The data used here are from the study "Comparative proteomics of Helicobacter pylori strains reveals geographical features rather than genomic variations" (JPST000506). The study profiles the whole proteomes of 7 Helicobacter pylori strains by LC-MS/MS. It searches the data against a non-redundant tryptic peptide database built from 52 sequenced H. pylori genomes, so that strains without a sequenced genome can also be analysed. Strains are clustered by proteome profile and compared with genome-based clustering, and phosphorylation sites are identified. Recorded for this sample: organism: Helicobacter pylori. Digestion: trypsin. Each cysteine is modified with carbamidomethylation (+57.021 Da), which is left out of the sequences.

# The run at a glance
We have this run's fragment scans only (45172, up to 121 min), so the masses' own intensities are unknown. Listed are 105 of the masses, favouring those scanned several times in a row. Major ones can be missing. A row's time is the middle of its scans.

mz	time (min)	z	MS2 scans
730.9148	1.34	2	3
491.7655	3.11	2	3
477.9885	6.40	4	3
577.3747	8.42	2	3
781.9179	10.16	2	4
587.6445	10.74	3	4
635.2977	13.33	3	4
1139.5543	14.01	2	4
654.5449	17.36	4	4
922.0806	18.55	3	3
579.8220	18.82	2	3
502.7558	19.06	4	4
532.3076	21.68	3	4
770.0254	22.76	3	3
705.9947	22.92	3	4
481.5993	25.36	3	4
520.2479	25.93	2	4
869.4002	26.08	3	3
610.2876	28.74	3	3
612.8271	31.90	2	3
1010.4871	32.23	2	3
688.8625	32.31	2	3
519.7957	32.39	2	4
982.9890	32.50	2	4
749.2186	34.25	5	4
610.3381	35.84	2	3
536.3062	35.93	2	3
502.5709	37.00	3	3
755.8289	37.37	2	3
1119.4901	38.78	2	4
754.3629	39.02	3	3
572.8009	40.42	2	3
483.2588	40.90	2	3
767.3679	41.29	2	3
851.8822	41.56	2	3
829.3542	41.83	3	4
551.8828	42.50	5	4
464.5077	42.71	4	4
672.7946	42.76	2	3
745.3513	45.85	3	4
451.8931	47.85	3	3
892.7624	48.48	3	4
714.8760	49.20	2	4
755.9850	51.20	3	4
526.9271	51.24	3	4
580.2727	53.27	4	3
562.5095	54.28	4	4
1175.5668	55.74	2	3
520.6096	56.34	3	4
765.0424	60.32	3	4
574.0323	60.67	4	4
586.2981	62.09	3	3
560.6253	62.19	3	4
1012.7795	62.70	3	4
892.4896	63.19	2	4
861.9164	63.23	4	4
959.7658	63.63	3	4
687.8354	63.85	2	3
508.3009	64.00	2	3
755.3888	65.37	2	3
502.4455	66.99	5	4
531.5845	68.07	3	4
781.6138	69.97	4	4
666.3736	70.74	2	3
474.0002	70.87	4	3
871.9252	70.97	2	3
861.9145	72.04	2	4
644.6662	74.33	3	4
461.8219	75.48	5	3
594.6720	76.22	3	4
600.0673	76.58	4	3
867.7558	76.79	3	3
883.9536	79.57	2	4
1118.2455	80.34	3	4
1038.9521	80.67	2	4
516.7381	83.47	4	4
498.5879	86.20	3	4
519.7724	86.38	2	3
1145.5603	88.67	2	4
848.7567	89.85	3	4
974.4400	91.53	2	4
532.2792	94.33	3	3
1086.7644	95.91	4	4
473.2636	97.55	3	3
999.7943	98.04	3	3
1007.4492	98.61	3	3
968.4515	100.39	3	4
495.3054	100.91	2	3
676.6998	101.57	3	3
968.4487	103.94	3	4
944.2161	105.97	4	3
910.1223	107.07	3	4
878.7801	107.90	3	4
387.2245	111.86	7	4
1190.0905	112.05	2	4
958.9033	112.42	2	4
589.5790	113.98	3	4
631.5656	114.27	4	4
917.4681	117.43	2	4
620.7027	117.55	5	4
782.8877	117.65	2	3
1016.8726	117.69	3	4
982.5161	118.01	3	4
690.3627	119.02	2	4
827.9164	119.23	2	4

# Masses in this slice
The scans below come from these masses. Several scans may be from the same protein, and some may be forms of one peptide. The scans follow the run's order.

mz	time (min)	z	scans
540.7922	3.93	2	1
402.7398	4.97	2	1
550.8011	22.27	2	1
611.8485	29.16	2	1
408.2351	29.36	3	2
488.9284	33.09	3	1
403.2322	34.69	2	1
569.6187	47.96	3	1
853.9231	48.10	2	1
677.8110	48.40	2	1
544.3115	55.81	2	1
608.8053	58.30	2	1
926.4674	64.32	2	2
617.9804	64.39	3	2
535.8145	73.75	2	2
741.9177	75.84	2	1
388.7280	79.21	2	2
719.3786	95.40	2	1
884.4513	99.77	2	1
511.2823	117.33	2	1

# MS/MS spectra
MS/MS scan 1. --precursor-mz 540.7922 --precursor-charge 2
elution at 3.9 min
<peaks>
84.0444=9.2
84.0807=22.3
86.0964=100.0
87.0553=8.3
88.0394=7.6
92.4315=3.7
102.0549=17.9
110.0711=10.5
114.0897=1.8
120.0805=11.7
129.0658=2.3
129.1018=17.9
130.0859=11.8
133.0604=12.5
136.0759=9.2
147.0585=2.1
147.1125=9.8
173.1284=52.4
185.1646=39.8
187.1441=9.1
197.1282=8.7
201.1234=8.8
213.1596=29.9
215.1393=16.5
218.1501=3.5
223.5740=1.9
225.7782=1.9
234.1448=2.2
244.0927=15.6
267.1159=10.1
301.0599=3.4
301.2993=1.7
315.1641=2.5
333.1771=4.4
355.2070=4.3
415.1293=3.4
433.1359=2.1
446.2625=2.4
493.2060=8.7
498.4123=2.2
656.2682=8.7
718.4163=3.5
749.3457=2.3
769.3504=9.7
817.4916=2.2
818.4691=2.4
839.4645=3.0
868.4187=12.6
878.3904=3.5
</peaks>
Peak labels: 84.0444 = imm. E-18; 84.0807 = imm. K-17; 86.0964 = imm. L/I; 102.0549 = imm. E; 129.1018 = y(1)-18; 130.0859 = y(1)-17; 136.0759 = imm. Y; 147.1125 = y(1); 185.1646 = a(2); 213.1596 = b(2); 315.1641 = y(3)-18; 333.1771 = y(3); 493.2060 = y(4); 656.2682 = y(5); 769.3504 = y(6); 868.4187 = y(7)
Peptide candidates:
1. VLVLYCEGK (99%)

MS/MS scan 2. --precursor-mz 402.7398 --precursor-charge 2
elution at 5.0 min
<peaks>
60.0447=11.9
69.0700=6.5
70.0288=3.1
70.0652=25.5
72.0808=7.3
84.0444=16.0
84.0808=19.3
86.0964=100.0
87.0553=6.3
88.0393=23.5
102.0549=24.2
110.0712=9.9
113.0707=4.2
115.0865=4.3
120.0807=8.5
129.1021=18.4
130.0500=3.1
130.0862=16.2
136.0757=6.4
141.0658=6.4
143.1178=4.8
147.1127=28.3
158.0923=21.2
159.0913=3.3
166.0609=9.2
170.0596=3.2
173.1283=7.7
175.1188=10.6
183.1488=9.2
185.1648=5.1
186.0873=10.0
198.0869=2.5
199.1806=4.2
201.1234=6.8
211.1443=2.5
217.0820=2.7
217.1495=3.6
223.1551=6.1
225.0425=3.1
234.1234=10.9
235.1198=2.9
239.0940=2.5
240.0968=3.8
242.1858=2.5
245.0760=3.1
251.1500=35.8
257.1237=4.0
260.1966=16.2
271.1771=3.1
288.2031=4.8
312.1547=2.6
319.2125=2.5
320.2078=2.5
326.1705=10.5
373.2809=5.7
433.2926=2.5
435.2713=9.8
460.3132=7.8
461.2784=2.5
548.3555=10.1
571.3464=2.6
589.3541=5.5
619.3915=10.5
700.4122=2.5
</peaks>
Peak labels: 86.0964 = imm. L/I; 87.0553 = a(1); 120.0807 = imm. F; 158.0923 = a(2); 175.1188 = y(1); 186.0873 = b(2); 240.0968 = b(3)-17; 257.1237 = b(3); 271.1771 = y(2)-17; 288.2031 = y(2); 435.2713 = y(3); 548.3555 = y(4); 619.3915 = y(5)
Peptide candidates:
1. NAALFLR (99%)

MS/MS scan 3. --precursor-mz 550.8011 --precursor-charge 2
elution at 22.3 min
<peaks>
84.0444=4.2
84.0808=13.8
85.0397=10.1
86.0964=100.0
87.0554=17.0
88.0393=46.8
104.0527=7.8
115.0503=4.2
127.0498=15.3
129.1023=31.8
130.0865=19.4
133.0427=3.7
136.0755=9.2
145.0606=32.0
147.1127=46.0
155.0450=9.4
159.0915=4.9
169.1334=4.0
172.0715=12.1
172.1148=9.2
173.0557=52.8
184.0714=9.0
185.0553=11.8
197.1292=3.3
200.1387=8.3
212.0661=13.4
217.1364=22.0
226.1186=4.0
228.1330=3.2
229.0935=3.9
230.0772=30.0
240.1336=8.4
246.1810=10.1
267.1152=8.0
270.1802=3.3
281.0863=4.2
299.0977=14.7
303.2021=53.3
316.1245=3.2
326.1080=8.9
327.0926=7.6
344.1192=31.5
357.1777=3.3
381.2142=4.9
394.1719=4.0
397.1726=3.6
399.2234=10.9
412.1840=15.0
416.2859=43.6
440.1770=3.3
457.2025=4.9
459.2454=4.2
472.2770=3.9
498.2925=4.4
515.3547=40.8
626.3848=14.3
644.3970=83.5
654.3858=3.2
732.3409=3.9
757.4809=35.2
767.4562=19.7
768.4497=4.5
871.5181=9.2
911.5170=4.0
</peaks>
Peak labels: 84.0444 = imm. E-18; 84.0808 = imm. K-17; 86.0964 = imm. L/I; 87.0554 = imm. N; 88.0393 = a(1); 115.0503 = internal GG; 129.1023 = y(1)-18; 130.0865 = y(1)-17; 145.0606 = a(2); 147.1127 = y(1); 155.0450 = b(2)-18; 172.0715 = internal GN; 173.0557 = b(2); 200.1387 = internal NI-28; 212.0661 = b(3)-18; 228.1330 = internal NI; 229.0935 = internal GGN; 230.0772 = b(3); 246.1810 = y(2); 270.1802 = internal VLG; 303.2021 = y(3); 316.1245 = a(4); 326.1080 = b(4)-18; 327.0926 = b(4)-17; 344.1192 = b(4); 357.1777 = internal NIE; 399.2234 = internal EVLG; 416.2859 = y(4); 440.1770 = b(5)-17; 457.2025 = b(5); 515.3547 = y(5); 626.3848 = y(6)-18; 644.3970 = y(6); 757.4809 = y(7); 871.5181 = y(8); 911.5170 = y(9)-17
Peptide candidates:
1. DGGNIEVLGVK (99%)

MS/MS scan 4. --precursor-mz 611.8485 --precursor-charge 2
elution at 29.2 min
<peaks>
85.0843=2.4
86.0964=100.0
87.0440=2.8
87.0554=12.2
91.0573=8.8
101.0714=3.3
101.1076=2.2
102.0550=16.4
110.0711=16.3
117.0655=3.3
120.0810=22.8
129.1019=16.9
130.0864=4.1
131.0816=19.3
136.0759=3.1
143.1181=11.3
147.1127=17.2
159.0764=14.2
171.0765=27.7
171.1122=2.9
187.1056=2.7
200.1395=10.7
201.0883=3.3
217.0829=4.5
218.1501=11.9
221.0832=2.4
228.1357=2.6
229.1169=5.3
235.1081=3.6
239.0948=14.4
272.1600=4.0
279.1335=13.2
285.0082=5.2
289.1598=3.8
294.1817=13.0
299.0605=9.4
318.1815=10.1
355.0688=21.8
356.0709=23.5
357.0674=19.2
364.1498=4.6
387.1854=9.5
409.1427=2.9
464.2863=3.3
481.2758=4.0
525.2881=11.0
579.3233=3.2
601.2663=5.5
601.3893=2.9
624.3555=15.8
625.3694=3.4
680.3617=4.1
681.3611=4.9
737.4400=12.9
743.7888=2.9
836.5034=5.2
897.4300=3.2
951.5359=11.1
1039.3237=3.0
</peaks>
Peak labels: 86.0964 = imm. L/I; 87.0554 = imm. N; 110.0711 = imm. H; 131.0816 = a(2); 159.0764 = b(2); 272.1600 = b(3); 289.1598 = y(2); 387.1854 = b(4); 525.2881 = y(4); 624.3555 = y(5); 737.4400 = y(6); 836.5034 = y(7); 951.5359 = y(8)
Peptide candidates:
1. SAIDVIVHVNR (99%)

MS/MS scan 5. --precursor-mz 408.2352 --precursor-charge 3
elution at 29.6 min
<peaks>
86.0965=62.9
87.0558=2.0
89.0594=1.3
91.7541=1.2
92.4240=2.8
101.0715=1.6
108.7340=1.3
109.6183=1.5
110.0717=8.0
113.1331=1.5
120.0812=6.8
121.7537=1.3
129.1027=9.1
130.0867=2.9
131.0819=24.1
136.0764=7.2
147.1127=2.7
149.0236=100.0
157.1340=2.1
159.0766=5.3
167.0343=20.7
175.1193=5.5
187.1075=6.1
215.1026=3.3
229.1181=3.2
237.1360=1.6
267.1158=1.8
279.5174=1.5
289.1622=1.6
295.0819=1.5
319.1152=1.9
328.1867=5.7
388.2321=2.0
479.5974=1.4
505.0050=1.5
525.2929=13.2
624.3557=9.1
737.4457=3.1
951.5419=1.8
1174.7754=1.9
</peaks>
The same neutral mass as scan 4, in a different charge state and at about the same time. Recurring here: scan 4's b(2), y(2), y(4), y(5), y(6) and y(8).
Peak labels: 86.0965 = imm. L/I; 87.0558 = imm. N; 110.0717 = imm. H; 131.0819 = a(2); 159.0766 = b(2); 175.1193 = y(1); 187.1075 = internal DV-28; 215.1026 = internal DV; 229.1181 = internal ID; 237.1360 = internal VH; 289.1622 = y(2); 328.1867 = internal IDV; 388.2321 = y(3); 525.2929 = y(4); 624.3557 = y(5); 737.4457 = y(6); 951.5419 = y(8)
Peptide candidates:
1. SAIDVIVHVNR (99%)

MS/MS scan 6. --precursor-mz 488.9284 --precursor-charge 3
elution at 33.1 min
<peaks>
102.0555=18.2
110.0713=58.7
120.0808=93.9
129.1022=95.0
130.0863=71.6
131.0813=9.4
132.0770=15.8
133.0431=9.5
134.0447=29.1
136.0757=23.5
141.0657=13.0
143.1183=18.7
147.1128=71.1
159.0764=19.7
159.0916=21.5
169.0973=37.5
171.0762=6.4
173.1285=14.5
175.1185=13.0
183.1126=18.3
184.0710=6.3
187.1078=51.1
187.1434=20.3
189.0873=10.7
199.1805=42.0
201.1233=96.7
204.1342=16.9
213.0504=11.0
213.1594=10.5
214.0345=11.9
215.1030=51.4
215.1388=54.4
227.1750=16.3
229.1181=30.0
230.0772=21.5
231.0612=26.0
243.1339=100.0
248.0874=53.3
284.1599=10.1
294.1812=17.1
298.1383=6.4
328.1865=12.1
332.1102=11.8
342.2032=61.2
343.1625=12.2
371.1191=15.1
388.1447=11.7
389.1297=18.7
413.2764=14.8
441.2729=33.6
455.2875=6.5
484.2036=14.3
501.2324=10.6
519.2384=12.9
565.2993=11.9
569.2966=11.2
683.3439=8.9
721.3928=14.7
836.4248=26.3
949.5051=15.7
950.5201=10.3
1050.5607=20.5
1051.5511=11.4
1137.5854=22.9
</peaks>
Peak labels: 120.0808 = imm. F; 129.1022 = y(1)-18; 130.0863 = y(1)-17; 147.1128 = y(1); 187.1078 = a(2); 215.1030 = b(2); 294.1812 = y(2); 328.1865 = b(3); 565.2993 = y(5); 569.2966 = y(10)(2+); 683.3439 = y(12)(2+); 721.3928 = y(6); 836.4248 = y(7); 949.5051 = y(8); 1050.5607 = y(9); 1137.5854 = y(10)
Peptide candidates:
1. VDLSTIDRPSSFK (99%)

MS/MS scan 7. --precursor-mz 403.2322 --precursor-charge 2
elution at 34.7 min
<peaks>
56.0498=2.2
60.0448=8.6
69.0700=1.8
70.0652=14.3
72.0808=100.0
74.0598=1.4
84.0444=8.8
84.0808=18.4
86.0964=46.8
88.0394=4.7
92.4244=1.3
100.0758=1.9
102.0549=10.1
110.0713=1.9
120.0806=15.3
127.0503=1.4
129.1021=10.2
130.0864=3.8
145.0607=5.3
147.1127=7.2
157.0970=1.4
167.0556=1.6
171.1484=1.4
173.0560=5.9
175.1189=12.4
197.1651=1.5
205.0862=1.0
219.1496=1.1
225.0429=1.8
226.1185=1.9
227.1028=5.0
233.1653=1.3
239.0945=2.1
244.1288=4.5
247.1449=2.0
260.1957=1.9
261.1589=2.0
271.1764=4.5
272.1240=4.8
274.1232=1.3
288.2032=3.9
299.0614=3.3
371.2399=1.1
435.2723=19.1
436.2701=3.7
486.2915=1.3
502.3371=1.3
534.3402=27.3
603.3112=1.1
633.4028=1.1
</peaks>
Peak labels: 72.0808 = imm. V; 86.0964 = imm. L/I; 88.0394 = a(1); 120.0806 = imm. F; 129.1021 = internal GV-28; 145.0607 = a(2); 157.0970 = internal GV; 173.0560 = b(2); 175.1189 = y(1); 219.1496 = internal VF-28; 233.1653 = internal FL-28; 244.1288 = a(3); 247.1449 = internal VF; 261.1589 = internal FL; 271.1764 = y(2)-17; 272.1240 = b(3); 288.2032 = y(2); 435.2723 = y(3); 534.3402 = y(4); 633.4028 = y(5)
Peptide candidates:
1. DGVVFLR (99%)

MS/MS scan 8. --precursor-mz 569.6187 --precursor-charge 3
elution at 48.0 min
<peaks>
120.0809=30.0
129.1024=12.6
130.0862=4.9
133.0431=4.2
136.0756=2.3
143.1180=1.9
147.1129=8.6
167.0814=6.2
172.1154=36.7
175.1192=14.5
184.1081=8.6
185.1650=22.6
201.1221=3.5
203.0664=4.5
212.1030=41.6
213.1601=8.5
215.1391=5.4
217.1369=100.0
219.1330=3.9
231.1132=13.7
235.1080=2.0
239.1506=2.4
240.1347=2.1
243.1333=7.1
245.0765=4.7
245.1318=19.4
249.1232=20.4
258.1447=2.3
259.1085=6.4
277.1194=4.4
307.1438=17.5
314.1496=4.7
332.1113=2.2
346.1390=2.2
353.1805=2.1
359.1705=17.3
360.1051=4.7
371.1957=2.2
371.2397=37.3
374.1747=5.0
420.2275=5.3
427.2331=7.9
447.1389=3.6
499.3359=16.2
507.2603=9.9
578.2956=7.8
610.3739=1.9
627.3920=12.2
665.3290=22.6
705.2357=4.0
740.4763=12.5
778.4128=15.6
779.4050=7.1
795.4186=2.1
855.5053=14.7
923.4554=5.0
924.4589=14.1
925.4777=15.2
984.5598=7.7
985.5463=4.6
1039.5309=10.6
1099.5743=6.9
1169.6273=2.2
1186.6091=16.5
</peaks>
Peak labels: 120.0809 = imm. F; 175.1192 = y(1); 203.0664 = internal SD; 215.1391 = internal IE-28; 217.1369 = a(2); 235.1080 = internal FS; 243.1333 = internal IE; 245.0765 = internal DE; 245.1318 = b(2); 249.1232 = internal EF-28; 259.1085 = internal EF-18; 277.1194 = internal EF; 332.1113 = internal SDE; 360.1051 = internal DED; 371.2397 = y(3); 374.1747 = b(3); 447.1389 = internal SDED; 499.3359 = y(4); 627.3920 = y(5); 740.4763 = y(6); 779.4050 = y(13)-18(2+); 855.5053 = y(7); 1099.5743 = y(9); 1186.6091 = y(10)
Peptide candidates:
1. MIEFSDEDLQKPVR (99%)

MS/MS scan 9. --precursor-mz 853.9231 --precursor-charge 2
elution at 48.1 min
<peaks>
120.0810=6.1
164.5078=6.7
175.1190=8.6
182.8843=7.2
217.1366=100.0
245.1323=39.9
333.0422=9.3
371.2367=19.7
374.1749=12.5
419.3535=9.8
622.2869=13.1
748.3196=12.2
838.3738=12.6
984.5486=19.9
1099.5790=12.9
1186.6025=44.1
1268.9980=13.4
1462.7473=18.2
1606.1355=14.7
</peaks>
Same neutral mass as scan 8, at another charge and at about the same time. The peaks in common include that scan's b(2), b(3), y(1), y(3), y(9) and y(10).
Peak labels: 120.0810 = imm. F; 175.1190 = y(1); 217.1366 = a(2); 245.1323 = b(2); 371.2367 = y(3); 374.1749 = b(3); 984.5486 = y(8); 1099.5790 = y(9); 1186.6025 = y(10)
Peptide candidates:
1. MIEFSDEDLQKPVR (99%)

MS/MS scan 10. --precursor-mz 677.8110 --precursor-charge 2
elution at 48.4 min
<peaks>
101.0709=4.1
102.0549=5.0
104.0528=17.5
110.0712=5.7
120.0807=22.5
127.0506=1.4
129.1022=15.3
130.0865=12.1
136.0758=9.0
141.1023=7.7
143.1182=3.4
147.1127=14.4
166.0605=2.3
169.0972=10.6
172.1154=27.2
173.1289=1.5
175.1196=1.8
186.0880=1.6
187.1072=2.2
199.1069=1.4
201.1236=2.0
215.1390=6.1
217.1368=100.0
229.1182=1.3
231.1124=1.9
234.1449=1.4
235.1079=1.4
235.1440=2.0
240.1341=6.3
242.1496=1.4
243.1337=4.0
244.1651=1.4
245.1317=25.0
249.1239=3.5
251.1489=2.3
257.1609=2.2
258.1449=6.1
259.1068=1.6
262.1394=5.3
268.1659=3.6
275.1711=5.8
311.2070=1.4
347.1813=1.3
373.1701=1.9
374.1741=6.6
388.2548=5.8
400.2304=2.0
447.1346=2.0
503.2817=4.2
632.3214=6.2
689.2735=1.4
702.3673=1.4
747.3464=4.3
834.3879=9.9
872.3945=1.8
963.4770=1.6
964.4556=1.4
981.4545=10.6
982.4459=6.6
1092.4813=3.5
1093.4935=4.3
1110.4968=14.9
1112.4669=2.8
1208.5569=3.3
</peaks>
Against scan 9, this peptide measures about 352.22 Da lighter. The peaks in common include scan 9's b(2) and b(3). Moved by the same mass: scan 9's y(8) to 632.3214 (y(5) here), y(9) to 747.3464 (y(6) here), y(10) to 834.3879 (y(7) here).
Peak labels: 101.0709 = imm. Q; 102.0549 = imm. E; 104.0528 = imm. M; 120.0807 = imm. F; 129.1022 = y(1)-18; 130.0865 = y(1)-17; 147.1127 = y(1); 201.1236 = internal DL-28; 215.1390 = internal IE-28; 217.1368 = a(2); 229.1182 = internal DL; 235.1079 = internal FS; 242.1496 = internal LQ; 243.1337 = internal IE; 245.1317 = b(2); 257.1609 = y(2)-18; 258.1449 = y(2)-17; 275.1711 = y(2); 374.1741 = b(3); 388.2548 = y(3); 447.1346 = internal SDED; 503.2817 = y(4); 632.3214 = y(5); 747.3464 = y(6); 834.3879 = y(7); 981.4545 = y(8); 1092.4813 = y(9)-18; 1093.4935 = y(9)-18 M+1; 1110.4968 = y(9)
Peptide candidates:
1. MIEFSDEDLQK (99%)

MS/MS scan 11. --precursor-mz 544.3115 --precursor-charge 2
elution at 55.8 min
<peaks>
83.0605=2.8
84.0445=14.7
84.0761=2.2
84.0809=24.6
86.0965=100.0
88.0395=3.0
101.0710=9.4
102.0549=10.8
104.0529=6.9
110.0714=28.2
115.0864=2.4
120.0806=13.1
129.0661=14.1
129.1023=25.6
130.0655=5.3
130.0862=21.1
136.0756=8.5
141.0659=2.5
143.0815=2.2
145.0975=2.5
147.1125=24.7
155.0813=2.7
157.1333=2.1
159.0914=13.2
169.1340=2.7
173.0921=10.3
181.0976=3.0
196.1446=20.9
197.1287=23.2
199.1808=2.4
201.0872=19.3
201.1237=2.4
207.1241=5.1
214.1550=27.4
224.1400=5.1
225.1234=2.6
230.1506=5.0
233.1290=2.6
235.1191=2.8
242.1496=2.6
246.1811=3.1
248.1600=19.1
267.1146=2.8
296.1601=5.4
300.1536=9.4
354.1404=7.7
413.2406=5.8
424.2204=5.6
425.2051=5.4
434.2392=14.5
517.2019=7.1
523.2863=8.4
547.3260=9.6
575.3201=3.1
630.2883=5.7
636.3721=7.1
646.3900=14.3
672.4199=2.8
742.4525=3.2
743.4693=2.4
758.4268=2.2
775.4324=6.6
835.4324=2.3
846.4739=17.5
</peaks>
Peak labels: 84.0445 = imm. E-18; 84.0809 = imm. K-17; 86.0965 = imm. L/I; 101.0710 = a(1); 102.0549 = imm. E; 129.1023 = y(1)-18; 130.0862 = y(1)-17; 147.1125 = y(1); 159.0914 = imm. W; 173.0921 = internal AE-28; 201.0872 = internal AE; 214.1550 = a(2); 224.1400 = b(2)-18; 225.1234 = b(2)-17; 230.1506 = y(2)-18; 242.1496 = b(2); 248.1600 = y(2); 296.1601 = b(3)-17; 300.1536 = internal AEV; 413.2406 = internal IAEV; 424.2204 = b(4)-18; 425.2051 = b(4)-17; 434.2392 = y(3); 523.2863 = b(5)-18; 547.3260 = y(4); 636.3721 = b(6)-18; 646.3900 = y(5); 775.4324 = y(6); 846.4739 = y(7)
Peptide candidates:
1. QIAEVLWTK (99%)
Probable co-eluting peptide: DTHYLLGTAAGPHPYPTMVK, 4+, precursor 543.03. Ions: 246.1811 = y(2); 354.1404 = b(3); 517.2019 = b(4); 575.3201 = y(5); 630.2883 = b(5); 835.4324 = y(7)

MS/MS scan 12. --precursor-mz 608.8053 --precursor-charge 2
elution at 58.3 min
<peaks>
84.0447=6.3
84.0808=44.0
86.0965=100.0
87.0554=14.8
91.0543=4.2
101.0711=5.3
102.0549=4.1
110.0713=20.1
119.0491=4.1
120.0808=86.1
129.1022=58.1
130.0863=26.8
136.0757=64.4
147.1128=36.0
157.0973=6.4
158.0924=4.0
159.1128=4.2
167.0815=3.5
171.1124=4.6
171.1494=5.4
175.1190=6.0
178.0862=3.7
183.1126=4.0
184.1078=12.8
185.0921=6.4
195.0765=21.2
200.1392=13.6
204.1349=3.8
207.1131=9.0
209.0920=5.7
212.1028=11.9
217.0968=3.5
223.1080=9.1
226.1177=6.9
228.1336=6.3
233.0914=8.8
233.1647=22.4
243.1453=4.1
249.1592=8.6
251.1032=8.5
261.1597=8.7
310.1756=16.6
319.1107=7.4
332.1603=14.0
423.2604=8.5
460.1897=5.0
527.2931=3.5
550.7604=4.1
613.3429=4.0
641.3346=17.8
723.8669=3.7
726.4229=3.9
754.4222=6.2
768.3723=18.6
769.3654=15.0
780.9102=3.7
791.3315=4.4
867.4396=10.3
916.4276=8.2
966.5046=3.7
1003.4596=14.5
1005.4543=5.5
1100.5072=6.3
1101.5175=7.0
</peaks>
Peak labels: 84.0447 = imm. Q-17; 84.0808 = imm. K-17; 101.0711 = imm. Q; 120.0808 = imm. F; 129.1022 = y(1)-18; 130.0863 = y(1)-17; 136.0757 = imm. Y; 147.1128 = y(1); 223.1080 = a(2); 233.0914 = b(2)-18; 251.1032 = b(2); 332.1603 = b(3)-18; 768.3723 = y(7); 867.4396 = y(8); 966.5046 = y(9)
Peptide candidates:
1. YSVVGSMQAFK (90%)

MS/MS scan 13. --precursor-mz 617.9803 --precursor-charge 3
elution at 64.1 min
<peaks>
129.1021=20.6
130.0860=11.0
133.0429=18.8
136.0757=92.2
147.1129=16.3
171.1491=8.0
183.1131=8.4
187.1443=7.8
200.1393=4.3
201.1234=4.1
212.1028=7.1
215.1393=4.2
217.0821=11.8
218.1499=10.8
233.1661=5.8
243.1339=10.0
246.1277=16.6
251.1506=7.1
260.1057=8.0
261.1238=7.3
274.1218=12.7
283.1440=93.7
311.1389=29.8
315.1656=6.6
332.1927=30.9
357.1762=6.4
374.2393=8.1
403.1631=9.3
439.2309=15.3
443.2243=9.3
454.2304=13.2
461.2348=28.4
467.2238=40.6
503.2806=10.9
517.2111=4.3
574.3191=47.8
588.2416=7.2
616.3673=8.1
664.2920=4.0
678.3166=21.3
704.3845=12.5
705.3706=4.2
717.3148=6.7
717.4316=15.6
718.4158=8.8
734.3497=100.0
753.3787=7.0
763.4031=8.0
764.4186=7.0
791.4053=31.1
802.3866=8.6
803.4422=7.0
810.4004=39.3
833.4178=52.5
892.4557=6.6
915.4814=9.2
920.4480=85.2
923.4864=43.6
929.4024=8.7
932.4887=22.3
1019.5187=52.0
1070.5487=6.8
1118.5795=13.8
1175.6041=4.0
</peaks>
Peak labels: 129.1021 = y(1)-18; 130.0860 = y(1)-17; 133.0429 = imm. C(cam); 147.1129 = y(1); 200.1393 = y(2)-18; 201.1234 = y(2)-17; 212.1028 = internal PN; 215.1393 = internal LE-28; 217.0821 = b(2); 218.1499 = y(2); 243.1339 = internal LE; 246.1277 = internal CL-28; 251.1506 = internal IH; 260.1057 = internal VC; 274.1218 = internal CL; 315.1656 = y(3)-17; 332.1927 = y(3); 357.1762 = internal NLE; 403.1631 = internal CLE; 439.2309 = a(4); 443.2243 = y(4)-18; 454.2304 = internal PNLE; 461.2348 = y(4); 467.2238 = b(4); 517.2111 = internal CLEN; 574.3191 = y(5); 678.3166 = b(6); 734.3497 = y(6); 753.3787 = y(13)-17(2+); 791.4053 = b(7); 833.4178 = y(7); 892.4557 = a(8); 920.4480 = b(8); 932.4887 = y(8); 1019.5187 = b(9); 1118.5795 = b(10)
Peptide candidates:
1. TDIHPNLEVVCLENAK (99%)

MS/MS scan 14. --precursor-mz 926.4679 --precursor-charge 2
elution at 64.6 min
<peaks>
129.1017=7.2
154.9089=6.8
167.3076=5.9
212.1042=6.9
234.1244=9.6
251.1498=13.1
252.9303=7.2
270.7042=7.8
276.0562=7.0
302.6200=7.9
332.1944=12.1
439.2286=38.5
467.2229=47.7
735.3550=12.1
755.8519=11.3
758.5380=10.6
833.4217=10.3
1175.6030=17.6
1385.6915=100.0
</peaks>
Same neutral mass as scan 13, at another charge and at about the same time. Shared peaks include that scan's b(4), y(3) and y(7).
Peak labels: 129.1017 = y(1)-18; 212.1042 = internal PN; 251.1498 = internal IH; 332.1944 = y(3); 439.2286 = a(4); 467.2229 = b(4); 833.4217 = y(7); 1385.6915 = y(12)
Peptide candidates:
1. TDIHPNLEVVCLENAK (60%)

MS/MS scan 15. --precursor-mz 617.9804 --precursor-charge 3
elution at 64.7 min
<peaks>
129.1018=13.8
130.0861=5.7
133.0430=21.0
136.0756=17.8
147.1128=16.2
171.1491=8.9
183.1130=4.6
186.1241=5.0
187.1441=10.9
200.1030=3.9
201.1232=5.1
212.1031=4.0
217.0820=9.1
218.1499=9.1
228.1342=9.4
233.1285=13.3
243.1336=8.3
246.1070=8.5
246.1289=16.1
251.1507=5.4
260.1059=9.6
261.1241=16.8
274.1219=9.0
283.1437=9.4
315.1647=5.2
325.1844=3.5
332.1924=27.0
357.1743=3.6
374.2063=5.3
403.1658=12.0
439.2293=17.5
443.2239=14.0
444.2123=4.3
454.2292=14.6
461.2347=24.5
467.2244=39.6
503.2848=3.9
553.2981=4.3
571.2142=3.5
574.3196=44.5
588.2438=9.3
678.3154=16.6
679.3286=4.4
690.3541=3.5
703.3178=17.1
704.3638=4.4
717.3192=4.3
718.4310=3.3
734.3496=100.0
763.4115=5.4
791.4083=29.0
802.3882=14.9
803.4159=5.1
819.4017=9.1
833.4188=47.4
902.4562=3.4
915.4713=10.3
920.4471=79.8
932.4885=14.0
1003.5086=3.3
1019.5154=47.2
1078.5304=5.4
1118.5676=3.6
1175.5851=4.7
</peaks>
Same precursor as scan 13. Recurring here: scan 13's y(1), y(2), y(3), y(4), y(5), y(6), y(7) and y(8).
Peak labels: 129.1018 = y(1)-18; 130.0861 = y(1)-17; 133.0430 = imm. C(cam); 147.1128 = y(1); 201.1232 = y(2)-17; 212.1031 = internal PN; 217.0820 = b(2); 218.1499 = y(2); 228.1342 = internal NL; 243.1336 = internal LE; 246.1289 = internal CL-28; 251.1507 = internal IH; 260.1059 = internal VC; 274.1219 = internal CL; 315.1647 = y(3)-17; 325.1844 = internal PNL; 332.1924 = y(3); 357.1743 = internal NLE; 403.1658 = internal CLE; 439.2293 = a(4); 443.2239 = y(4)-18; 444.2123 = y(4)-17; 454.2292 = internal PNLE; 461.2347 = y(4); 467.2244 = b(4); 553.2981 = internal PNLEV; 574.3196 = y(5); 678.3154 = b(6); 717.3192 = y(6)-17; 734.3496 = y(6); 763.4115 = a(7); 791.4083 = b(7); 833.4188 = y(7); 920.4471 = b(8); 932.4885 = y(8); 1019.5154 = b(9)
Peptide candidates:
1. TDIHPNLEVVCLENAK (99%)

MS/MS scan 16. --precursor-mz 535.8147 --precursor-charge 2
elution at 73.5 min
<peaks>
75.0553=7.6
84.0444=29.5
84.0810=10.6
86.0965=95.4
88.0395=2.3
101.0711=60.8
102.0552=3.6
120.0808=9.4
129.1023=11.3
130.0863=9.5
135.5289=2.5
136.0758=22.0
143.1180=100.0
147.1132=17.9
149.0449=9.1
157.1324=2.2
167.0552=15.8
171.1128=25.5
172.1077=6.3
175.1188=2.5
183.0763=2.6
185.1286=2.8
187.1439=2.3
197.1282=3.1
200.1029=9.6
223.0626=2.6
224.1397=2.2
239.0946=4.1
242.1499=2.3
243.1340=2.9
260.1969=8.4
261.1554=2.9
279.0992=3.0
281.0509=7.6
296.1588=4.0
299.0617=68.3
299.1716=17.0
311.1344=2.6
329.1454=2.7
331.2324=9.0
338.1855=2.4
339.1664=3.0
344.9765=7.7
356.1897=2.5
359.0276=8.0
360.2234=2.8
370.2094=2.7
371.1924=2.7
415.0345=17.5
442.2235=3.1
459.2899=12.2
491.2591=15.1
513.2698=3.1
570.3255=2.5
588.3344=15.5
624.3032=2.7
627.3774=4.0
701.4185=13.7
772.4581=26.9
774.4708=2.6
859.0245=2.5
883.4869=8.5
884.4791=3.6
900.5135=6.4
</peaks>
Peak labels: 84.0444 = imm. Q-17; 84.0810 = imm. K-17; 86.0965 = imm. L/I; 88.0395 = imm. D; 101.0711 = imm. Q; 129.1023 = y(1)-18; 130.0863 = y(1)-17; 143.1180 = a(2); 147.1132 = y(1); 157.1324 = internal AL-28; 171.1128 = b(2); 185.1286 = internal AL; 260.1969 = y(2); 299.1716 = b(3); 513.2698 = b(5); 772.4581 = y(7); 883.4869 = y(8)-17; 900.5135 = y(8)
Peptide candidates:
1. IGQVDALNIK (65%)

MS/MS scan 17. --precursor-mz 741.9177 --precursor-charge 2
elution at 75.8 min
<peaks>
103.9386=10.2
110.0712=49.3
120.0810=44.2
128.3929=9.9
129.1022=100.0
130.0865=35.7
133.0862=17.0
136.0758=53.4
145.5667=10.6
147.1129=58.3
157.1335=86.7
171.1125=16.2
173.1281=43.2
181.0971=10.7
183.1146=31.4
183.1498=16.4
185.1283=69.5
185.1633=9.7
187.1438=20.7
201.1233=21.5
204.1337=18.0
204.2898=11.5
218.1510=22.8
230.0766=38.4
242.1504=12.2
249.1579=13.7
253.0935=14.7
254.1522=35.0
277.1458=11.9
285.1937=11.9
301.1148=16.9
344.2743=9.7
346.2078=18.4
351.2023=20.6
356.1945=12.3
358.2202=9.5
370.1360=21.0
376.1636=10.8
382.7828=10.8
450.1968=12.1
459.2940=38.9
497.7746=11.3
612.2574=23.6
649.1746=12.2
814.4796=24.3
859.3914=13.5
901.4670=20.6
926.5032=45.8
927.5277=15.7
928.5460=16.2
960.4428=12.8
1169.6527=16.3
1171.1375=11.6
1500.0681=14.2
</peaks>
Peak labels: 129.1022 = y(1)-18; 130.0865 = y(1)-17; 147.1129 = y(1); 157.1335 = a(2); 185.1283 = b(2); 201.1233 = y(2)-17; 218.1510 = y(2); 242.1504 = internal GAL; 301.1148 = internal ENG; 346.2078 = y(3); 356.1945 = internal LNQ; 459.2940 = y(4); 814.4796 = y(7); 1169.6527 = y(11)
Peptide candidates:
1. ALENGALNQIIQAK (98%)

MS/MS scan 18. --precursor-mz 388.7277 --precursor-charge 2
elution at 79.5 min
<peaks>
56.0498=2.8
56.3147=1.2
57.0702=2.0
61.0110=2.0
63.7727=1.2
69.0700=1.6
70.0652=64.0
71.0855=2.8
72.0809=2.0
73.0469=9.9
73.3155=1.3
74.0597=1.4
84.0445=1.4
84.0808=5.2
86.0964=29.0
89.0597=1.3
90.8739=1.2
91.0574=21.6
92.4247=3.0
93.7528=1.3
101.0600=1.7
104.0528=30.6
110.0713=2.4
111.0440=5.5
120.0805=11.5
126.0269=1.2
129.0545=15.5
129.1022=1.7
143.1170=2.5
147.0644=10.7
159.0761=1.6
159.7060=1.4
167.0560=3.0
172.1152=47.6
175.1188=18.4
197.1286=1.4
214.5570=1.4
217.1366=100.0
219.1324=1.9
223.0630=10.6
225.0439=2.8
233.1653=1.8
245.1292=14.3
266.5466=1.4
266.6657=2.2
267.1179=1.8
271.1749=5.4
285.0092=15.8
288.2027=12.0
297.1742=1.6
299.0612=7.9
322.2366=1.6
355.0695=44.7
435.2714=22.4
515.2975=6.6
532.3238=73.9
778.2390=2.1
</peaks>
Peak labels: none made
Peptide candidates: unassigned

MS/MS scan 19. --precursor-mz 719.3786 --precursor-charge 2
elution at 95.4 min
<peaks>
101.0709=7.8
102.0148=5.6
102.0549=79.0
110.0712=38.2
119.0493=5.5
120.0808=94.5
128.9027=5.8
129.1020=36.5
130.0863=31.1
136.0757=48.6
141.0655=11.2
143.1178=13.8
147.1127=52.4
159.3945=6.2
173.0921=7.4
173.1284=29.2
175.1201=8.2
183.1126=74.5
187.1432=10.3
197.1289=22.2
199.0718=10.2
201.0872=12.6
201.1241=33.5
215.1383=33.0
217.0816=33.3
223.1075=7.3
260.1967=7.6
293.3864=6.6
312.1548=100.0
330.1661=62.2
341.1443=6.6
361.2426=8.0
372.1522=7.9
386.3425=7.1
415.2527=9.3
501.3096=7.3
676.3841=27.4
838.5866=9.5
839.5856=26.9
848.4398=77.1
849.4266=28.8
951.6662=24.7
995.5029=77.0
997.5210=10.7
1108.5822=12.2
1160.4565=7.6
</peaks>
Peak labels: 102.0549 = imm. E; 120.0808 = imm. F; 129.1020 = y(1)-18; 130.0863 = y(1)-17; 147.1127 = y(1); 173.1284 = a(2); 183.1126 = b(2)-18; 187.1432 = internal TL-28; 197.1289 = internal TL-18; 199.0718 = internal SE-18; 201.1241 = b(2); 215.1383 = internal TL; 217.0816 = internal SE; 260.1967 = y(2); 312.1548 = b(3)-18; 330.1661 = b(3); 361.2426 = y(3); 676.3841 = y(6); 848.4398 = y(8); 995.5029 = y(9); 1108.5822 = y(10)
Peptide candidates:
1. LSEIFGDSVETLK (99%)

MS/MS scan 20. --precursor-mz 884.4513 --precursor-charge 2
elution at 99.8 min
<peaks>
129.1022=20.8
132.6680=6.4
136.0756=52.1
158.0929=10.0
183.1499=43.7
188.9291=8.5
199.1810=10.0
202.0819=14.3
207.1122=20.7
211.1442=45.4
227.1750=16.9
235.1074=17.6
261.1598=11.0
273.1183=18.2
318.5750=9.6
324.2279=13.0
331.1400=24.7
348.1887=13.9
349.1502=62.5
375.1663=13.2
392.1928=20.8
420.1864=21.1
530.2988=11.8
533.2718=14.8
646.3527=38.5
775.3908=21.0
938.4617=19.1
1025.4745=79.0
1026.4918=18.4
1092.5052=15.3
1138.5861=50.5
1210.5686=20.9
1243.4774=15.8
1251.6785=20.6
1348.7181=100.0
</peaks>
Peak labels: 129.1022 = y(1)-18; 136.0756 = imm. Y; 183.1499 = internal PI-28; 199.1810 = internal IL-28; 202.0819 = internal SN; 207.1122 = a(2); 211.1442 = internal PI; 227.1750 = internal IL; 235.1074 = b(2); 261.1598 = y(2); 273.1183 = internal SNA; 324.2279 = internal PIL; 331.1400 = b(3)-18; 348.1887 = y(3); 349.1502 = b(3); 392.1928 = a(4); 420.1864 = b(4); 533.2718 = y(5); 646.3527 = y(6); 775.3908 = y(7); 938.4617 = y(8); 1025.4745 = y(9); 1138.5861 = y(10); 1251.6785 = y(11); 1348.7181 = y(12)
Peptide candidates:
1. FSNAPILSYELNASNK (99%)

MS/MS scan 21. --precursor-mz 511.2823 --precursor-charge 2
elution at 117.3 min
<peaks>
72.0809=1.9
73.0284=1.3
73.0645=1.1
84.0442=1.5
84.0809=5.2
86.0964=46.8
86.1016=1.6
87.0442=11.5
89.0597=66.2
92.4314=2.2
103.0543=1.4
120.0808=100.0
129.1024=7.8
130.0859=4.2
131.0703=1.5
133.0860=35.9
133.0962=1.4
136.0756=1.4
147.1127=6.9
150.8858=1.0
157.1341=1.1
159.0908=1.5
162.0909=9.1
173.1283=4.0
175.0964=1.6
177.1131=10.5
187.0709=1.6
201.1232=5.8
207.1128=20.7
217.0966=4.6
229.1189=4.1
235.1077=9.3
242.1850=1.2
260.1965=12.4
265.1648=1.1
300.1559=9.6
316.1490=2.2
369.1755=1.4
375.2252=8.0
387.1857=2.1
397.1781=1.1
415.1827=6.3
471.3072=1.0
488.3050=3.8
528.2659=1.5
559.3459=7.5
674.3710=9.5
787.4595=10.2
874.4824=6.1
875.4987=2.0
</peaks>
Peak labels: 84.0809 = imm. K-17; 86.0964 = imm. L/I; 120.0808 = imm. F; 129.1024 = y(1)-18; 130.0859 = y(1)-17; 147.1127 = y(1); 173.1283 = internal SL-28; 187.0709 = internal DA; 201.1232 = internal SL; 207.1128 = a(2); 217.0966 = b(2)-18; 229.1189 = internal LD; 235.1077 = b(2); 242.1850 = y(2)-18; 260.1965 = y(2); 300.1559 = internal LDA; 316.1490 = internal SLD; 375.2252 = y(3); 387.1857 = internal SLDA; 415.1827 = internal DAID; 488.3050 = y(4); 559.3459 = y(5); 674.3710 = y(6); 787.4595 = y(7); 874.4824 = y(8)
Peptide candidates:
1. FSLDAIDLK (99%)

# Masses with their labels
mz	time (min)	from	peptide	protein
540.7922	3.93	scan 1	VLVLYCEGK	Sodium:calcium antiporter (A0A2T6VR47)
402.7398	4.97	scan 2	NAALFLR	Type II/IV secretion system ATPase subunit (A0AAW8XFG8)
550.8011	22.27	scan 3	DGGNIEVLGVK	NifU family protein (A0A2A6VNG6)
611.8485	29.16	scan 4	SAIDVIVHVNR	Type II/IV secretion system ATPase subunit (A0AAW8XFG8)
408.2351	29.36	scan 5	SAIDVIVHVNR	Type II/IV secretion system ATPase subunit (A0AAW8XFG8)
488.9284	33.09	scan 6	VDLSTIDRPSSFK	Radical SAM protein (A0A1Q9JC31) (or a close relative)
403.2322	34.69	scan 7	DGVVFLR	Flagella basal body P-ring formation protein FlgA (A0A6F8E8M6)
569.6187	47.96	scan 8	MIEFSDEDLQKPVR	NifU family protein (A0A2A6VNG6)
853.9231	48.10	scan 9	MIEFSDEDLQKPVR	NifU family protein (A0A2A6VNG6)
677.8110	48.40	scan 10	MIEFSDEDLQK	NifU family protein (A0A2A6VNG6)
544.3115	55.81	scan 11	QIAEVLWTK	Type II/IV secretion system ATPase subunit (A0AAW8XFG8)
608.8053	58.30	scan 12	YSVVGSMQAFK	a variant or close relative of Flagella basal body P-ring formation protein FlgA (A0A6F8E8M6)
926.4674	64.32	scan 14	TDIHPNLEVVCLENAK (uncertain)	NifU family protein (A0A2A6VNG6), if the peptide is right
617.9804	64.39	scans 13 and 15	TDIHPNLEVVCLENAK	NifU family protein (A0A2A6VNG6)
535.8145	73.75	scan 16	IGQVDALNIK (uncertain)	a variant or close relative of Sodium:calcium antiporter (A0A2T6VR47), if the peptide is right
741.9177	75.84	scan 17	ALENGALNQIIQAK	Flagella basal body P-ring formation protein FlgA (A0A6F8E8M6)
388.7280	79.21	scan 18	no label	-
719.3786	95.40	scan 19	LSEIFGDSVETLK	flgL
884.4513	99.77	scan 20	FSNAPILSYELNASNK	Flagella basal body P-ring formation protein FlgA (A0A6F8E8M6)
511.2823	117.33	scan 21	FSLDAIDLK	Radical SAM protein (A0A1Q9JC31) (or a close relative)

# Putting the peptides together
- Scans 2, 4, 5 and 11: 3 peptides of Type II/IV secretion system ATPase subunit (RGC53_06875, A0AAW8XFG8). These scans cover residues 224-230, 278-288 and 294-302 of its 304 residues.
- Scans 3, 8, 9, 10, 13 and 15: 4 peptides of NifU family protein (HG562_07410, A0A2A6VNG6). These scans cover residues 1-14, 27-37 and 69-84 of its 89 residues. Scan 14 may belong here too.
- Scans 6 and 21: 2 peptides of Radical SAM protein (BIZ48_07340, A0A1Q9JC31). These scans cover residues 134-142 and 205-217 of its 308 residues. Each could also come from a close relative.
- Scans 7, 12, 17 and 20: 4 peptides of Flagella basal body P-ring formation protein FlgA (A0A6F8E8M6) or of its close relatives.